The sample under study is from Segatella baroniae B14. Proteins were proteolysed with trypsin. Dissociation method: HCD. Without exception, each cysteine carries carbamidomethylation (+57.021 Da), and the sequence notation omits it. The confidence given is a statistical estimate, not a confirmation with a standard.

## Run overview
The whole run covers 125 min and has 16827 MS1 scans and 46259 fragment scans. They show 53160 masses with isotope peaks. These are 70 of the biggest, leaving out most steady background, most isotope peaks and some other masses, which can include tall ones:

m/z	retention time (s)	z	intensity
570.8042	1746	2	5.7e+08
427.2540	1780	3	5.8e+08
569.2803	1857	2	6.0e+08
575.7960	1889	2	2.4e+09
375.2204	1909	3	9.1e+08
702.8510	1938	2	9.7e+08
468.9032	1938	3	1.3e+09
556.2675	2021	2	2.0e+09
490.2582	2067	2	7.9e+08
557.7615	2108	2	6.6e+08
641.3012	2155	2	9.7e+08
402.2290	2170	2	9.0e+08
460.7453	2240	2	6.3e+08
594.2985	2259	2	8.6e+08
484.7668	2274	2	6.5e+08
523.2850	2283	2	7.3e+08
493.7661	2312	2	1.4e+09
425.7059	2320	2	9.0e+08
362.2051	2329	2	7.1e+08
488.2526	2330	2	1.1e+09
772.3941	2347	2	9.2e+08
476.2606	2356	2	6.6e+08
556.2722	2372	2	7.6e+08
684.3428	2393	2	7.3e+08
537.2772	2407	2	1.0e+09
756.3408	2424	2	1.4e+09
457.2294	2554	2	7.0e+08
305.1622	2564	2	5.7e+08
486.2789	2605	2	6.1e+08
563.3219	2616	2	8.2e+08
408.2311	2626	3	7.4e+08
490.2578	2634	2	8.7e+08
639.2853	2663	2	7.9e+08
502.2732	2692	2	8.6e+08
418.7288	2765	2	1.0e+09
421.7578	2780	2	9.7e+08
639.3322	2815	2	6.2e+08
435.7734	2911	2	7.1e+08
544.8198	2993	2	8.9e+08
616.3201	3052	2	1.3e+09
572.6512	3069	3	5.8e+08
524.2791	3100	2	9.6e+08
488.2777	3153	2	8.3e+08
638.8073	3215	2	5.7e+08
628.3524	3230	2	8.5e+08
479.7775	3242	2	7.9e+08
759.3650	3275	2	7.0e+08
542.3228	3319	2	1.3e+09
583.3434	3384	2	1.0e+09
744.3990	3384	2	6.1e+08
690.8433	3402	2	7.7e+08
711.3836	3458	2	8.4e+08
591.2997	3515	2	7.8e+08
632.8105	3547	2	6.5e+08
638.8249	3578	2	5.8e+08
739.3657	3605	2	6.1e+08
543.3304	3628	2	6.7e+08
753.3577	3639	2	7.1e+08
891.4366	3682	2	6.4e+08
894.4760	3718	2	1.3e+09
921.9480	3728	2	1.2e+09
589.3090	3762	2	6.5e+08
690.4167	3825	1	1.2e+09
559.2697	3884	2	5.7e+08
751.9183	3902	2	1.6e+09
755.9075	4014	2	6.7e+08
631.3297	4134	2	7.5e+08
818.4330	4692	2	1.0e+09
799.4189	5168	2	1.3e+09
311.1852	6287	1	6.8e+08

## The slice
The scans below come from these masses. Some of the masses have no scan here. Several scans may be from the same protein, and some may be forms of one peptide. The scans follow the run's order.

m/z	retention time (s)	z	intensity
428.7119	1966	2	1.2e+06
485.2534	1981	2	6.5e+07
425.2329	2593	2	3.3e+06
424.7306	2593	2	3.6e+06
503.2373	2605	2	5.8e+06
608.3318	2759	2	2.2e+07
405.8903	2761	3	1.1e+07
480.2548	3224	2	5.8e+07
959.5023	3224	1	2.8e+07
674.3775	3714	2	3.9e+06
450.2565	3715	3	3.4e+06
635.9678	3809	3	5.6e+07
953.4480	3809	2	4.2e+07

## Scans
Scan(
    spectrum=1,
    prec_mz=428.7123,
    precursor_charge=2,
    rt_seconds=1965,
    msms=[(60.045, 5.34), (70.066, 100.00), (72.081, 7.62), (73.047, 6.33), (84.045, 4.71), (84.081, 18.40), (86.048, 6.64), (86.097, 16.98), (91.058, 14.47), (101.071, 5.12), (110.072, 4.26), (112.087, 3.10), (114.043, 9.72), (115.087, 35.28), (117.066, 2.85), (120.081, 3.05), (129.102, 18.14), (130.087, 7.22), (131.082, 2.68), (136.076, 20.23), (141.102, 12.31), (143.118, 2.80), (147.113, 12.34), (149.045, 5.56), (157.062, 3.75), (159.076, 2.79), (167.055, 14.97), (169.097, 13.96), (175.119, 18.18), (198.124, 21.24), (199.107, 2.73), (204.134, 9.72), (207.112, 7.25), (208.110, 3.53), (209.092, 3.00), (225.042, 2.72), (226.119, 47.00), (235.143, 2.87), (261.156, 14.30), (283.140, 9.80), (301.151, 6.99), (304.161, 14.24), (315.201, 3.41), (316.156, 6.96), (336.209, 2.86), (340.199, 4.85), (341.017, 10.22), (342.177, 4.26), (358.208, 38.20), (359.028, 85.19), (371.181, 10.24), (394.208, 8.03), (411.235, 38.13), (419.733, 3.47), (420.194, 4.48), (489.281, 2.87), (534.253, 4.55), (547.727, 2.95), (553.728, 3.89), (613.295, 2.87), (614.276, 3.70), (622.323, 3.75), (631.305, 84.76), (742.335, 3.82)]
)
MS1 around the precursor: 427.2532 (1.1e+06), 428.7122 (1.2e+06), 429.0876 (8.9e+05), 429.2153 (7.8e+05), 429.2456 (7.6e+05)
Likeliest peptide: PQPTEER
How sure: 90%
Lower-ranked matches: n/a
Assignments:
- 70.066: Imm-P
- 631.305: y5
- 226.119: b2
- 198.124: a2
- 175.119: y1
- 304.161: y2
- 371.181: y6-H2O(2+)
- 316.156: y5(2+)
- 101.071: Imm-Q
- 84.045: Imm-E-H2O
- 534.253: y4
- 742.335: y6-NH3
- 614.276: y5-NH3
- 208.110: b2-H2O
- 112.087: Imm-R-NH3
- 209.092: b2-NH3
- 613.295: y5-H2O

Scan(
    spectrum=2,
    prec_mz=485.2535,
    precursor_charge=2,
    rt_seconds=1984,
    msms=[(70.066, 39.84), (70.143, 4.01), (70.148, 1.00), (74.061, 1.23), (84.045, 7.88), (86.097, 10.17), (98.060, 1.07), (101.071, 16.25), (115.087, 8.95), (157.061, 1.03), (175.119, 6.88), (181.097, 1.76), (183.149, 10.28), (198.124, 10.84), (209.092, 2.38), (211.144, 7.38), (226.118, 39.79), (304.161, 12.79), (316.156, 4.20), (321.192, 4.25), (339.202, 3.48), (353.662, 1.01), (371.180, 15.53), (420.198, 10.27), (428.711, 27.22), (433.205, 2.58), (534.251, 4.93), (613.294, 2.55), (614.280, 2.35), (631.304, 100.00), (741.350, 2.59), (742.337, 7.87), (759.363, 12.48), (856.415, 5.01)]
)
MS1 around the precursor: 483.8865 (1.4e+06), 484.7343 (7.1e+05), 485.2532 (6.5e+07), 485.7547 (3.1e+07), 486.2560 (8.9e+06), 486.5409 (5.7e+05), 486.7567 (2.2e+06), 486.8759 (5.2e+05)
Compared with scan 1, the neutral mass is about 113.08 Da heavier. The peaks in common include that scan's y1, y2, y4, y5 and y5(2+). Moved by the same mass: that scan's b2 to 339.202 (b3 here).
Likeliest peptide: LPQPTEER
How sure: 99%
Lower-ranked matches: n/a
Assignments:
- 631.304: y5
- 70.066: Imm-P
- 226.118: int. PQ
- 428.711: y7(2+)
- 101.071: Imm-Q
- 371.180: y6-H2O(2+)
- 304.161: y2
- 759.363: y6
- 198.124: int. PQ-CO
- 183.149: a2
- 420.198: y7-NH3(2+)
- 86.097: Imm-L/I
- 84.045: Imm-E-H2O
- 742.337: y6-NH3
- 211.144: b2
- 175.119: y1
- 856.415: y7
- 534.251: y4
- 321.192: b3-H2O
- 316.156: y5(2+)
- 339.202: b3
- 741.350: y6-H2O
- 433.205: y3
- 613.294: y5-H2O
- 614.280: y5-NH3
- 74.061: Imm-T

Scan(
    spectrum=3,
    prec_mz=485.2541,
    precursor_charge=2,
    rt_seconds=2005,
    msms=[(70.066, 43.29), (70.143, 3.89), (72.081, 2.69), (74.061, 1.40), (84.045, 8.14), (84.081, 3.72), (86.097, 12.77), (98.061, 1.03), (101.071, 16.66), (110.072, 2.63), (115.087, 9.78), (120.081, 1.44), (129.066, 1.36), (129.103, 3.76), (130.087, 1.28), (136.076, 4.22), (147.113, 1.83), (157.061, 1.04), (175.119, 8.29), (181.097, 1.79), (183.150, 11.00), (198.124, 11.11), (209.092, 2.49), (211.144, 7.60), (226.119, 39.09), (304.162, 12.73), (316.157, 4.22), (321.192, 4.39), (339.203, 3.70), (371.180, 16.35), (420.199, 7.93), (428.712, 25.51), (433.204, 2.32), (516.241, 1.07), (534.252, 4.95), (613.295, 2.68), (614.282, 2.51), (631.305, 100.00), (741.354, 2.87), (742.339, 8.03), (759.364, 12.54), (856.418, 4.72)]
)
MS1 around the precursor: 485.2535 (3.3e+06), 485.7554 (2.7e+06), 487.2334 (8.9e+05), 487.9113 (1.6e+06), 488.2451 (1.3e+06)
The same precursor as scan 2 and at about the same time. The peaks in common include scan 2's y2, y3, y4, y5, y5(2+), y6, y7 and y7(2+).
Likeliest peptide: LPQPTEER
How sure: 99%
Lower-ranked matches: n/a
Assignments:
- 631.305: y5
- 70.066: Imm-P
- 226.119: int. PQ
- 428.712: y7(2+)
- 101.071: Imm-Q
- 371.180: y6-H2O(2+)
- 86.097: Imm-L/I
- 304.162: y2
- 759.364: y6
- 198.124: int. PQ-CO
- 183.150: a2
- 175.119: y1
- 84.045: Imm-E-H2O
- 742.339: y6-NH3
- 420.199: y7-NH3(2+)
- 211.144: b2
- 534.252: y4
- 856.418: y7
- 321.192: b3-H2O
- 316.157: y5(2+)
- 339.203: b3
- 741.354: y6-H2O
- 613.295: y5-H2O
- 614.282: y5-NH3
- 433.204: y3
- 74.061: Imm-T
- 516.241: y4-H2O

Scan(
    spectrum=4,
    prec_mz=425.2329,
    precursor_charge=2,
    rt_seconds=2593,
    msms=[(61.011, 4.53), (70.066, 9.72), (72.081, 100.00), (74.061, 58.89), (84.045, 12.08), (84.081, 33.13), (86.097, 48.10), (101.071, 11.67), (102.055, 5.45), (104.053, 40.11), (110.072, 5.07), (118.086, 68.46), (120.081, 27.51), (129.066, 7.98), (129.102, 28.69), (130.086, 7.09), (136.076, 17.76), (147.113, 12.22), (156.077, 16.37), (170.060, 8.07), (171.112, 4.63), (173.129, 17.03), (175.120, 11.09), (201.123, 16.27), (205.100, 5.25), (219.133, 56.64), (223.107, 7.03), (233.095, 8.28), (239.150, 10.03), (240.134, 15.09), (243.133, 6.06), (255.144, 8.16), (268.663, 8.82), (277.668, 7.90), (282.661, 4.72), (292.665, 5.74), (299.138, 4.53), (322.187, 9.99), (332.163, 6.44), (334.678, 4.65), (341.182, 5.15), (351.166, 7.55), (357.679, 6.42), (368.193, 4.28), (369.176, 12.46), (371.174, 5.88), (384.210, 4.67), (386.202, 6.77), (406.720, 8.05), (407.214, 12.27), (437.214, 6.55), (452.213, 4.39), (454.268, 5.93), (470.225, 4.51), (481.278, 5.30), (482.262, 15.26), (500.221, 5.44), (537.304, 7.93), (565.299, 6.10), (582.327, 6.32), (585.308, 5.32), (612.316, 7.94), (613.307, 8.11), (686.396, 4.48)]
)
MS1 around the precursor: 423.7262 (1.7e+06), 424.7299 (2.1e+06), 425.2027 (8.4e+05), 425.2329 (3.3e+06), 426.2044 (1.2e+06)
Likeliest peptide: QKEIMTV at M+1
How sure: 90%
Lower-ranked matches: n/a
Assignments:
- 72.081: Imm-V
- 118.086: y1
- 74.061: Imm-T
- 219.133: y2
- 86.097: Imm-L/I
- 104.053: Imm-M
- 84.081: Imm-K-NH3
- 201.123: y2-H2O
- 482.262: b4-NH3
- 240.134: b2-NH3
- 369.176: b3-NH3
- 84.045: Imm-E-H2O
- 101.071: a1
- 239.150: b2-H2O
- 233.095: int. MT
- 613.307: b5-NH3
- 612.316: b5-H2O
- 386.202: b3
- 332.163: y3-H2O
- 357.679: b6-NH3(2+)
- 243.133: int. EI
- 102.055: Imm-E
- 481.278: b4-H2O
- 205.100: int. MT-CO
- 368.193: b3-H2O

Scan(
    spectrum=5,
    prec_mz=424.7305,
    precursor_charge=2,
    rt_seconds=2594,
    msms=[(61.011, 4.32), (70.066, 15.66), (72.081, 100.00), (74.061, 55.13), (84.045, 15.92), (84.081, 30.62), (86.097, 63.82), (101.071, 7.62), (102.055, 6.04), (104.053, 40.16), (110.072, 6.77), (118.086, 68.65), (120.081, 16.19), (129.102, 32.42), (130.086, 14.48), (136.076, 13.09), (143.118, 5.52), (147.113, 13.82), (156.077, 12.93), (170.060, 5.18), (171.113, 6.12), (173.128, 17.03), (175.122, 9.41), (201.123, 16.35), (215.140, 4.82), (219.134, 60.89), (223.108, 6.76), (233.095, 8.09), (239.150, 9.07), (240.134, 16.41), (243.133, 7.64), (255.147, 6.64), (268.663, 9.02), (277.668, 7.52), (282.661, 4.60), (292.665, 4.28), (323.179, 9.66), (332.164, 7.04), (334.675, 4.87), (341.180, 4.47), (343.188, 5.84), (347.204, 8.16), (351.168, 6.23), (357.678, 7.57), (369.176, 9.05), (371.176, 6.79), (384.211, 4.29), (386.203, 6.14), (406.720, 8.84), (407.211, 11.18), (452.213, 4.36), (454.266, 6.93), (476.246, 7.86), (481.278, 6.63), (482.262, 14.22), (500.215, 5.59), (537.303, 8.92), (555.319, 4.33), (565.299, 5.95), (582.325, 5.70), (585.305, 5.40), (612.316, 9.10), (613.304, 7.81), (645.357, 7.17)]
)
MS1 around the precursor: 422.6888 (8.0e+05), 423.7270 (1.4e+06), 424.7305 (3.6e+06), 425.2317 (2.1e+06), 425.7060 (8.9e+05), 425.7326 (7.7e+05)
Likeliest peptide: QKEIMTV
How sure: 90%
Lower-ranked matches: n/a
Assignments:
- 72.081: Imm-V
- 118.086: y1
- 86.097: Imm-L/I
- 219.134: y2
- 74.061: Imm-T
- 104.053: Imm-M
- 84.081: Imm-K-NH3
- 240.134: b2-NH3
- 201.123: y2-H2O
- 84.045: Imm-E-H2O
- 482.262: b4-NH3
- 612.316: b5-H2O
- 239.150: b2-H2O
- 369.176: b3-NH3
- 233.095: int. MT
- 613.304: b5-NH3
- 243.133: int. EI
- 101.071: a1
- 357.678: b6-NH3(2+)
- 332.164: y3-H2O
- 481.278: b4-H2O
- 386.203: b3
- 102.055: Imm-E
- 215.140: int. EI-CO

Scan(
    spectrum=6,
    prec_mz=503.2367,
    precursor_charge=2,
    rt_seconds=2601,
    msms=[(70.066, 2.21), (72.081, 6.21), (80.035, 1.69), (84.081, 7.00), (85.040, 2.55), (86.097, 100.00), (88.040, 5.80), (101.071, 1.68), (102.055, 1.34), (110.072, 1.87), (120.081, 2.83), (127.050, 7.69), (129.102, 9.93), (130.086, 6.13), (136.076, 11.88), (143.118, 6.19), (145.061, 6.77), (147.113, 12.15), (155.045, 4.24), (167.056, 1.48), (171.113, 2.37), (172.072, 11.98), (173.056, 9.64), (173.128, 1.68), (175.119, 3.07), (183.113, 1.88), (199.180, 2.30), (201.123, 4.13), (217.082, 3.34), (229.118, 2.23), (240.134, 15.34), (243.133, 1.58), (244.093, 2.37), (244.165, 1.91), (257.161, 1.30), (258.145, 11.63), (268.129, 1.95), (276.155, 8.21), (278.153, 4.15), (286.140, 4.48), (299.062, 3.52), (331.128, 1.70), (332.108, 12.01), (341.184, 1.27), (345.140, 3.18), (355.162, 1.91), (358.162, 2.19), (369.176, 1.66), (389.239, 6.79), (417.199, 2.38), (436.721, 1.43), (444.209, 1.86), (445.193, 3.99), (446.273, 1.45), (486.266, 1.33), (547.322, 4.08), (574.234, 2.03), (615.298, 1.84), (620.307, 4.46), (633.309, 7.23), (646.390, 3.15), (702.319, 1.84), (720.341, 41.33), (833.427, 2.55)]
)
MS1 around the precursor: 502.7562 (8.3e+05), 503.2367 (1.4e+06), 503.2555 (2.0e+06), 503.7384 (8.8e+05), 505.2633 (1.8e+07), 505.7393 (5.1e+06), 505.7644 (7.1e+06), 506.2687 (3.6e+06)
Likeliest peptide: DGLSEDLEK
How sure: 90%
Lower-ranked matches: n/a
Assignments:
- 86.097: Imm-L/I
- 720.341: y6
- 147.113: y1
- 332.108: int. SED
- 258.145: a3
- 129.102: y1-H2O
- 173.056: b2
- 276.155: y2
- 633.309: y5
- 84.081: Imm-K-NH3
- 389.239: y3
- 145.061: a2
- 143.118: int. GL-CO
- 130.086: y1-NH3
- 88.040: a1
- 286.140: b3
- 155.045: b2-H2O
- 201.123: int. LS
- 445.193: int. LSED
- 217.082: int. SE
- 833.427: y7
- 171.113: int. GL
- 229.118: int. DL
- 358.162: int. EDL
- 268.129: b3-H2O
- 355.162: b4-H2O
- 183.113: int. LS-H2O
- 615.298: y5-H2O
- 173.128: int. LS-CO
- 243.133: int. LE
- 436.721: y8-H2O(2+)
- 102.055: Imm-E

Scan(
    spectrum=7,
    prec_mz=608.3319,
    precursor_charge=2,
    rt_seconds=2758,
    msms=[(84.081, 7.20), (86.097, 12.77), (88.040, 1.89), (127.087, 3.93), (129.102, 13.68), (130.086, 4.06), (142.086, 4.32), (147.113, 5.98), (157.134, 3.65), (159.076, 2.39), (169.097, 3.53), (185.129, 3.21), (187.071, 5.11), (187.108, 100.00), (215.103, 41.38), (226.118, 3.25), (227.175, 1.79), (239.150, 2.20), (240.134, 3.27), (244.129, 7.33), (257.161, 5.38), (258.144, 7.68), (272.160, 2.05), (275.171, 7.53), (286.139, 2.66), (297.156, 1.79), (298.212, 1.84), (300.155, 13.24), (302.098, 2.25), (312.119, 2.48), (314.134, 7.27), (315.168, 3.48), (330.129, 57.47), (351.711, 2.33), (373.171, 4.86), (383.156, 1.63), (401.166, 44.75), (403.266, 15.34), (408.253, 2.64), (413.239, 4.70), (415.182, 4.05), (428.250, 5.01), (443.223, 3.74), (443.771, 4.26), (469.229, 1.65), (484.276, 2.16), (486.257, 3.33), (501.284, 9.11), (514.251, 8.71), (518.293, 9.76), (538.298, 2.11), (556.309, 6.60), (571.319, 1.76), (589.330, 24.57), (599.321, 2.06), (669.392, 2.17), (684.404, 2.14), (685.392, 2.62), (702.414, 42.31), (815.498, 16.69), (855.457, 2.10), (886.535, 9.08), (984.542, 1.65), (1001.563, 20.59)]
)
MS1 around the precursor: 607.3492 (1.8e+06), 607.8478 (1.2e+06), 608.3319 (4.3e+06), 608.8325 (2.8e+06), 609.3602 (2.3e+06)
Likeliest peptide: DVDAILADKQK
How sure: 99%
Lower-ranked matches: n/a
Assignments:
- 187.108: a2
- 330.129: b3
- 401.166: b4
- 702.414: y6
- 215.103: b2
- 589.330: y5
- 1001.563: y9
- 815.498: y7
- 403.266: y3
- 129.102: y1-H2O
- 300.155: int. DAI
- 86.097: Imm-L/I
- 518.293: y4
- 501.284: y9(2+)
- 886.535: y8
- 514.251: b5
- 258.144: y2-NH3
- 275.171: y2
- 244.129: int. DK
- 84.081: Imm-K-NH3
- 147.113: y1
- 257.161: y2-H2O
- 187.071: int. DA
- 428.250: int. LADK
- 373.171: a4
- 413.239: int. DAIL
- 443.771: y8(2+)
- 130.086: y1-NH3
- 443.223: int. ADKQ
- 157.134: int. AI-CO
- 315.168: int. ADK
- 486.257: a5
- 185.129: int. AI
- 286.139: int. VDA
- 408.253: y7(2+)
- 685.392: y6-NH3
- 312.119: b3-H2O
- 159.076: int. DA-CO
- 351.711: y6(2+)
- 684.404: y6-H2O
- 599.321: precursor-H2O(2+)
- 88.040: a1
- 298.212: int. AIL
- 227.175: int. IL
- 571.319: y5-H2O
- 984.542: y9-NH3
- 383.156: b4-H2O

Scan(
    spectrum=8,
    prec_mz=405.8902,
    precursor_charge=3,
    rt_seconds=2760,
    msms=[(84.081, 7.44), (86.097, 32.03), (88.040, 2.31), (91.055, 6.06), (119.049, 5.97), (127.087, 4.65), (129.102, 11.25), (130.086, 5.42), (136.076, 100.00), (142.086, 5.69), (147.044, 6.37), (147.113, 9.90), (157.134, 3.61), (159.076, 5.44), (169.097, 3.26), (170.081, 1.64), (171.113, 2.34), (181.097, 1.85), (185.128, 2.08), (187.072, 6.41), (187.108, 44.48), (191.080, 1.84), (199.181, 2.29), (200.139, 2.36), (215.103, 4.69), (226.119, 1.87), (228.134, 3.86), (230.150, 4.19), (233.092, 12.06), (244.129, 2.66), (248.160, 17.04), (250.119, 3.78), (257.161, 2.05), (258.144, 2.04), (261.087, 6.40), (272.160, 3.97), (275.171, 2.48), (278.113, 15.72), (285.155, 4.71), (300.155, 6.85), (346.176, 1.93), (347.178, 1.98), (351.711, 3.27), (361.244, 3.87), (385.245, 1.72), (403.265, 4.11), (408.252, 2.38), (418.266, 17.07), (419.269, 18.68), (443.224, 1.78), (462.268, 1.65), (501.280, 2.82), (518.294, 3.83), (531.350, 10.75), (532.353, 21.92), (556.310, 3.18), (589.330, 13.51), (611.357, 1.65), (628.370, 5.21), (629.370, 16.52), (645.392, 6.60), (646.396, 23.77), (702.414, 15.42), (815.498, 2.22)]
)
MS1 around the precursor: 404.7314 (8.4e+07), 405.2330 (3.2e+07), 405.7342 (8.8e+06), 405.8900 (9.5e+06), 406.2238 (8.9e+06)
The same neutral mass as scan 7, at another charge and at about the same time. Recurring here: that scan's y3, y4, y5, y6, y6(2+), y7, y7(2+) and y9(2+).
Likeliest peptide: DVDAILADKQK
How sure: 99%
Lower-ranked matches: n/a
Assignments:
- 187.108: a2
- 86.097: Imm-L/I
- 702.414: y6
- 589.330: y5
- 129.102: y1-H2O
- 147.113: y1
- 84.081: Imm-K-NH3
- 300.155: int. DAI
- 130.086: y1-NH3
- 215.103: b2
- 403.265: y3
- 518.294: y4
- 351.711: y6(2+)
- 501.280: y9(2+)
- 275.171: y2
- 408.252: y7(2+)
- 88.040: a1
- 815.498: y7
- 257.161: y2-H2O
- 258.144: y2-NH3
- 443.224: int. ADKQ
Probably co-isolated: YNIGLTK/2 at m/z 404.73, with y2 248.160, b2 278.113, y3 361.244, y4 418.266, y5 531.350, y6 645.392

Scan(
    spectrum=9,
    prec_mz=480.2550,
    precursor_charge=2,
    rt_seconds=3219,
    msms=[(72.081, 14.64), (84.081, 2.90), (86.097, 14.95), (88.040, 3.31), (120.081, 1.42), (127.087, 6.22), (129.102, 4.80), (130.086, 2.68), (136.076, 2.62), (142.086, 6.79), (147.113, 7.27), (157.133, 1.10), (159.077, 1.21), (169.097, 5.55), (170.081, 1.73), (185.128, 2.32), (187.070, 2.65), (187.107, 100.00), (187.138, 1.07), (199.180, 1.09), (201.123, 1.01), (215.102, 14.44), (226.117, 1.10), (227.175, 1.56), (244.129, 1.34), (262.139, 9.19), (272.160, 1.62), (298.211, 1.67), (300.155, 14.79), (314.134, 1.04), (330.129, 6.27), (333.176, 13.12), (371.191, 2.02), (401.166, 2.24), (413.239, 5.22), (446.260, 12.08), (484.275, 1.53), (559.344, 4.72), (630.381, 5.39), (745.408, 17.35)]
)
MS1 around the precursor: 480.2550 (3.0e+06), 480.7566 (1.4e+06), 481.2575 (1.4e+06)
Relative to scan 8, this peptide measures about 256.15 Da lighter. The peaks in common include that scan's b2 and y1. Shifted by that mass: that scan's y4 to 262.139 (y2 here), y5 to 333.176 (y3 here), y6 to 446.260 (y4 here), y7 to 559.344 (y5 here).
Likeliest peptide: DVDAILADK
How sure: 99%
Lower-ranked matches: n/a
Assignments:
- 187.107: a2
- 745.408: y7
- 86.097: Imm-L/I
- 300.155: int. DAI
- 72.081: Imm-V
- 215.102: b2
- 333.176: y3
- 446.260: y4
- 262.139: y2
- 147.113: y1
- 330.129: b3
- 630.381: y6
- 413.239: int. DAIL
- 129.102: y1-H2O
- 559.344: y5
- 88.040: a1
- 84.081: Imm-K-NH3
- 130.086: y1-NH3
- 187.070: int. DA
- 185.128: int. AI
- 401.166: b4
- 298.211: int. AIL
- 227.175: int. IL
- 244.129: y2-H2O
- 159.077: int. DA-CO
- 157.133: int. AI-CO
- 199.180: int. IL-CO

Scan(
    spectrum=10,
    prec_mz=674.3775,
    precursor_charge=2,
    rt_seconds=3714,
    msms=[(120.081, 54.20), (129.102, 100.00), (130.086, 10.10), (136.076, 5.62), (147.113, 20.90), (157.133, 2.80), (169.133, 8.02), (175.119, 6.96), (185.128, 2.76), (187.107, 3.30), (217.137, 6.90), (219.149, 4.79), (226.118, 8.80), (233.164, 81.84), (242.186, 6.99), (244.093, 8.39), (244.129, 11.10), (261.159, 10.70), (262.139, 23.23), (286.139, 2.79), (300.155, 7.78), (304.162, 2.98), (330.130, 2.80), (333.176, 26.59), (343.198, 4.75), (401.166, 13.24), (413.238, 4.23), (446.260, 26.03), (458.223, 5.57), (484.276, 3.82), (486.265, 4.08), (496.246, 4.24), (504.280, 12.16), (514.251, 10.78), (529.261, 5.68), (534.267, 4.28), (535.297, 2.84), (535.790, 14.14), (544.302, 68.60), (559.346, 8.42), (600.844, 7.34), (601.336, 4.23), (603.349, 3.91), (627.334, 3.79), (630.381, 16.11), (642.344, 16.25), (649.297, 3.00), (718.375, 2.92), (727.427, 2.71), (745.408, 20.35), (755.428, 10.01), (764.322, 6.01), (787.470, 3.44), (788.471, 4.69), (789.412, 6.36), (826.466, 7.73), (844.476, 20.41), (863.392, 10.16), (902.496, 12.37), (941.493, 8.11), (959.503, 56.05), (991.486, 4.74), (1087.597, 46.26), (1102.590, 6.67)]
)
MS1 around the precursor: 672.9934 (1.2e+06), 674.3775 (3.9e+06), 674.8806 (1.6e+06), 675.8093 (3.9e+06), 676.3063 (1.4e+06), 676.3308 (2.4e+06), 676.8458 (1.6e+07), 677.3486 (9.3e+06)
Relative to scan 9, the neutral mass is about 388.25 Da heavier. Recurring here: scan 9's y1, y2, y3, y4, y5, y6 and y7. Shifted by that mass: scan 9's b2 to 603.349 (b5 here), b3 to 718.375 (b6 here), b4 to 789.412 (b7 here).
Likeliest peptide: FIKDVDAILADK
How sure: 99%
Lower-ranked matches: n/a
Assignments:
- 129.102: y1-H2O
- 233.164: a2
- 544.302: y10(2+)
- 959.503: y9
- 120.081: Imm-F
- 1087.597: y10
- 333.176: y3
- 446.260: y4
- 262.139: y2
- 147.113: y1
- 844.476: y8
- 745.408: y7
- 630.381: y6
- 535.790: y10-NH3(2+)
- 401.166: int. DVDA
- 902.496: b8
- 504.280: b4
- 244.129: y2-H2O
- 261.159: b2
- 130.086: y1-NH3
- 559.346: y5
- 941.493: y9-H2O
- 300.155: int. DAI
- 826.466: y8-H2O
- 600.844: y11(2+)
- 242.186: int. IK
- 789.412: b7
- 458.223: int. KDVD
- 343.198: int. KDV
- 413.238: int. DAIL
- 603.349: b5
- 718.375: b6
- 535.297: b10-NH3(2+)
- 157.133: int. AI-CO
- 330.130: int. DVD
- 286.139: int. VDA
- 185.128: int. AI

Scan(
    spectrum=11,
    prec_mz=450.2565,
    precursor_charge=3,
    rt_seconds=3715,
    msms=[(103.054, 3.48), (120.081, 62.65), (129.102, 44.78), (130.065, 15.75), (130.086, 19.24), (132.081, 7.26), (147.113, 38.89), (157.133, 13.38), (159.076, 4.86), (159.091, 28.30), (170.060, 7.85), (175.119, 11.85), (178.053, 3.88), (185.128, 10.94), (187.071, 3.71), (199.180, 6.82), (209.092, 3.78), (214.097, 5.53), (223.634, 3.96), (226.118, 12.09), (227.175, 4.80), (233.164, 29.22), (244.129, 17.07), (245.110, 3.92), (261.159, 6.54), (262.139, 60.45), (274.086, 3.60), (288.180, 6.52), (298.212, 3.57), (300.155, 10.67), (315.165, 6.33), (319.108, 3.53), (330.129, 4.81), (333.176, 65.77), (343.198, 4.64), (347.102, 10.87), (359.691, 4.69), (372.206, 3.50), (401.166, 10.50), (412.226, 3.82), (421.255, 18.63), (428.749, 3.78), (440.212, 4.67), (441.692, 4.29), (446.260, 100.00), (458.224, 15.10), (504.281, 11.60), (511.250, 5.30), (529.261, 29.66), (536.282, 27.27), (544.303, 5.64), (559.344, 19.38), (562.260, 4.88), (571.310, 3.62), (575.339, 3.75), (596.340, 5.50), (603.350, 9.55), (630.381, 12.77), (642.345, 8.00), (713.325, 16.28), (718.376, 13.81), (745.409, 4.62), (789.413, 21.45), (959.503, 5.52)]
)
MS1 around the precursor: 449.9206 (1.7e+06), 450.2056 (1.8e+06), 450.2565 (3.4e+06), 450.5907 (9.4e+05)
Likeliest peptide: FIKDVDAILADK at M+1
How sure: 99%
Lower-ranked matches: n/a
Assignments:
- 446.260: y4
- 333.176: y3
- 120.081: Imm-F
- 262.139: y2
- 129.102: y1-H2O
- 147.113: y1
- 233.164: a2
- 789.413: b7
- 559.344: y5
- 130.086: y1-NH3
- 244.129: y2-H2O
- 458.224: int. KDVD
- 718.376: b6
- 157.133: int. AI-CO
- 630.381: y6
- 504.281: b4
- 185.128: int. AI
- 300.155: int. DAI
- 401.166: int. DVDA
- 603.350: b5
- 199.180: int. IL-CO
- 261.159: b2
- 315.165: y3-H2O
- 544.303: y10(2+)
- 959.503: y9
- 159.076: int. DA-CO
- 330.129: int. DVD
- 227.175: int. IL
- 359.691: b6(2+)
- 343.198: int. KDV
- 745.409: y7
- 223.634: y4(2+)
- 245.110: y2-NH3
- 187.071: int. DA
- 298.212: int. AIL

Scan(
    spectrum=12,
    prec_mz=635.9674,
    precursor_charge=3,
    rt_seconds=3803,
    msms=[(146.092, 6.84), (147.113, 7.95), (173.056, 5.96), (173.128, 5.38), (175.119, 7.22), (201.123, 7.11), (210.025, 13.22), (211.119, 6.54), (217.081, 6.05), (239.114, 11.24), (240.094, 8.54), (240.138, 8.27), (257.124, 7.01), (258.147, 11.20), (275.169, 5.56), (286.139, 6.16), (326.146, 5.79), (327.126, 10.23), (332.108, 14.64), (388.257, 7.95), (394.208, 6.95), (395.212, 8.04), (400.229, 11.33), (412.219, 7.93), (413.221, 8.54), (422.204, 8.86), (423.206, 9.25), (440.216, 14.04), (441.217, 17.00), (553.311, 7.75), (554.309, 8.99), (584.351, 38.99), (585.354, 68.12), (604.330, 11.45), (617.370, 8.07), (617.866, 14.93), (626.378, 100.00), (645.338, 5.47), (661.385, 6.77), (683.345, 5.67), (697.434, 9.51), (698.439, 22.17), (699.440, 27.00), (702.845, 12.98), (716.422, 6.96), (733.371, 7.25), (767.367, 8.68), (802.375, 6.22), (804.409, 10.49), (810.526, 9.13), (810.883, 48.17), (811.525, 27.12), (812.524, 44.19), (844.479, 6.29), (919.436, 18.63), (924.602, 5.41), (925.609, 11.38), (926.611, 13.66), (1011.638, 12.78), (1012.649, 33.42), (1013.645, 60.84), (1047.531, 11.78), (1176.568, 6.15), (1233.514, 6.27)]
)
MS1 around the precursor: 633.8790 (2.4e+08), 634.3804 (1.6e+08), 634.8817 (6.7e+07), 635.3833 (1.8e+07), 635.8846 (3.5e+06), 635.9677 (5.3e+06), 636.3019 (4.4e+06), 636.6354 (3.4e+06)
Relative to scan 6, the neutral mass is about 900.42 Da heavier. The peaks in common include scan 6's b2, b3 and y1. Moved by the same mass: that scan's y2 to 1176.568 (y10 here).
Likeliest peptide: DGLSEDLEKDAETDLQK
How sure: 99%
Lower-ranked matches: n/a
Assignments:
- 810.883: y14(2+)
- 919.436: y8
- 332.108: int. SED
- 702.845: y12(2+)
- 1047.531: y9
- 604.330: y5
- 258.147: a3
- 804.409: y7
- 767.367: y13(2+)
- 388.257: y3
- 147.113: y1
- 733.371: y6
- 802.375: y14-NH3(2+)
- 286.139: b3
- 1176.568: y10
- 173.056: b2
- 275.169: y2
- 645.338: y11(2+)

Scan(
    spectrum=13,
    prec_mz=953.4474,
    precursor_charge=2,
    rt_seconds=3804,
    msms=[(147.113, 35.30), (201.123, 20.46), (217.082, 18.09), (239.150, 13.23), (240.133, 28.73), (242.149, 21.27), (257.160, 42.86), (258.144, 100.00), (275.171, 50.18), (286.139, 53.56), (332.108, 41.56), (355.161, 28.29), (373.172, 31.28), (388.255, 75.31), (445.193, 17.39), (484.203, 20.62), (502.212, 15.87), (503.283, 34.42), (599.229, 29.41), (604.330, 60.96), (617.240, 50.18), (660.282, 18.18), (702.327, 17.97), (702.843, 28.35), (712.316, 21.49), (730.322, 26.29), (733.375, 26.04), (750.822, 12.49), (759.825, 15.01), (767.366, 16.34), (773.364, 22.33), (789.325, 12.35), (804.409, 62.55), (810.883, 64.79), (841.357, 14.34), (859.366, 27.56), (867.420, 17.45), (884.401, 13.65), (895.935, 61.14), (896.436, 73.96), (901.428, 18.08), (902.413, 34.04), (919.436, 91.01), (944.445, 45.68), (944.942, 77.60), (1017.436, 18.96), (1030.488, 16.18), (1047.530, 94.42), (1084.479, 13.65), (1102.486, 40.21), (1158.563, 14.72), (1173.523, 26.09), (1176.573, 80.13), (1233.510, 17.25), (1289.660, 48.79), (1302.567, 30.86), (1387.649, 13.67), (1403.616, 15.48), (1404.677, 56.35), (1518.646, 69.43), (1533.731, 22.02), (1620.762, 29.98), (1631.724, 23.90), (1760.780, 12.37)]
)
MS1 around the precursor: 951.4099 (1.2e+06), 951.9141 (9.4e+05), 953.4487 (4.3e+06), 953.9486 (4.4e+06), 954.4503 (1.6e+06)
Same neutral mass as scan 12, at another charge and at about the same time. Shared peaks include scan 12's y6, y7, y8, y9, y10, y12(2+), y13(2+) and y14(2+).
Likeliest peptide: DGLSEDLEKDAETDLQK
How sure: 99%
Lower-ranked matches: n/a
Assignments:
- 258.144: a3
- 1047.530: y9
- 919.436: y8
- 1176.573: y10
- 944.942: precursor-NH3(2+)
- 388.255: y3
- 896.436: y16(2+) M+1
- 1518.646: b14
- 810.883: y14(2+)
- 804.409: y7
- 895.935: y16(2+)
- 604.330: y5
- 1404.677: y12
- 286.139: b3
- 275.171: y2
- 617.240: b6
- 1289.660: y11
- 944.445: precursor-H2O(2+)
- 257.160: y2-H2O
- 332.108: int. SED
- 1102.486: b10
- 147.113: y1
- 503.283: y4
- 902.413: y8-NH3
- 373.172: b4
- 1302.567: b12
- 1620.762: y14
- 599.229: b6-H2O
- 702.843: y12(2+)
- 355.161: b4-H2O
- 859.366: b8
- 730.322: b7
- 1173.523: b11
- 733.375: y6
- 1631.724: b15
- 1533.731: y13
- 712.316: b7-H2O
- 242.149: int. LQ
- 484.203: b5-H2O
- 201.123: int. LS
- 217.082: int. SE
- 901.428: y8-H2O
- 702.327: a7
- 867.420: y15(2+)
- 445.193: int. LSED
- 767.366: y13(2+)
- 502.212: b5
- 1403.616: b13
- 759.825: b14(2+)
- 1158.563: y10-H2O
- 841.357: b8-H2O
- 1387.649: y12-NH3
- 1084.479: b10-H2O
- 750.822: b14-H2O(2+)

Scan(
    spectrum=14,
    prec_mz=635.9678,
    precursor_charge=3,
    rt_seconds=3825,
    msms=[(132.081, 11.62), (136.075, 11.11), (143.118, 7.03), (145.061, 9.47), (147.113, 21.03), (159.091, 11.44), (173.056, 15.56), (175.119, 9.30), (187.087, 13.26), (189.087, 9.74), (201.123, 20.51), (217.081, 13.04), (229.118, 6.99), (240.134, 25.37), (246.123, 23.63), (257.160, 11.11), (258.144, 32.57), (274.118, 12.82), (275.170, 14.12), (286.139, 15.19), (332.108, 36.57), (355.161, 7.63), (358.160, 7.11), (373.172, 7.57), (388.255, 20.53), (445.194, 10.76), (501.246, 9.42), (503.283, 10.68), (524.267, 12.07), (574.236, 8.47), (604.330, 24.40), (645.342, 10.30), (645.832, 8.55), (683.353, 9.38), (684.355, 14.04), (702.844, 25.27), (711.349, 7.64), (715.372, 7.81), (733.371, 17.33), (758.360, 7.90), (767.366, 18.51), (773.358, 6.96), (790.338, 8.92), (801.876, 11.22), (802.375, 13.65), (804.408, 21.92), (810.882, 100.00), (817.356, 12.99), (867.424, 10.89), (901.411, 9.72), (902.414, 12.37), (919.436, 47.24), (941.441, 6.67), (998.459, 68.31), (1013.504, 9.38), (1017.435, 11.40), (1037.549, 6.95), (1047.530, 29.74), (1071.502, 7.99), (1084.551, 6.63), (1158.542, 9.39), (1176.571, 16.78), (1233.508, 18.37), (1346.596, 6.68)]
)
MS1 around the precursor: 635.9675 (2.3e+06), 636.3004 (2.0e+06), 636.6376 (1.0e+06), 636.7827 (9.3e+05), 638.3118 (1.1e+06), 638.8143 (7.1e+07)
Same precursor as scan 12 and at about the same time. The peaks in common include scan 12's y6, y7, y8, y9, y10, y12(2+), y13(2+) and y14(2+).
Likeliest peptide: DGLSEDLEKDAETDLQK
How sure: 99%
Lower-ranked matches: n/a
Assignments:
- 810.882: y14(2+)
- 919.436: y8
- 332.108: int. SED
- 258.144: a3
- 1047.530: y9
- 702.844: y12(2+)
- 604.330: y5
- 804.408: y7
- 147.113: y1
- 388.255: y3
- 201.123: int. LS
- 767.366: y13(2+)
- 733.371: y6
- 1176.571: y10
- 173.056: b2
- 286.139: b3
- 275.170: y2
- 802.375: y14-NH3(2+)
- 217.081: int. SE
- 902.414: y8-NH3
- 524.267: y9(2+)
- 801.876: y14-H2O(2+)
- 257.160: y2-H2O
- 867.424: y15(2+)
- 445.194: int. LSED
- 503.283: y4
- 189.087: int. SE-CO
- 145.061: a2
- 758.360: y13-H2O(2+)
- 355.161: b4-H2O
- 373.172: b4
- 358.160: int. EDL
- 229.118: int. DL

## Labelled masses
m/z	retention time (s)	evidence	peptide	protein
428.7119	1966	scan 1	PQPTEER	frr
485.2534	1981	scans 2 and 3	LPQPTEER	frr
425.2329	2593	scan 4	QKEIMTV at M+1	frr
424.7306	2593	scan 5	QKEIMTV	frr
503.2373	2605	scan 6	DGLSEDLEK	frr
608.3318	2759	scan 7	DVDAILADKQK	frr
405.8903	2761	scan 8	DVDAILADKQK	frr
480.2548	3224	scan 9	DVDAILADK	frr
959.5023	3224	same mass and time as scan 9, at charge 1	DVDAILADK	frr
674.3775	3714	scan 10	FIKDVDAILADK	frr
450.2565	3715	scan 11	FIKDVDAILADK at M+1	frr
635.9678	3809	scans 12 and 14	DGLSEDLEKDAETDLQK	frr
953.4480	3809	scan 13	DGLSEDLEKDAETDLQK	frr

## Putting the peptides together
- Scans 1, 2, 3, 4, 5, 6, 7, 8, 9, 10, 11, 12, 13 and 14: 8 peptides of Ribosome-recycling factor (frr, D8DZX2, Segatella baroniae). These scans cover residues 104-111, 147-163 and 168-186 of its 186 residues.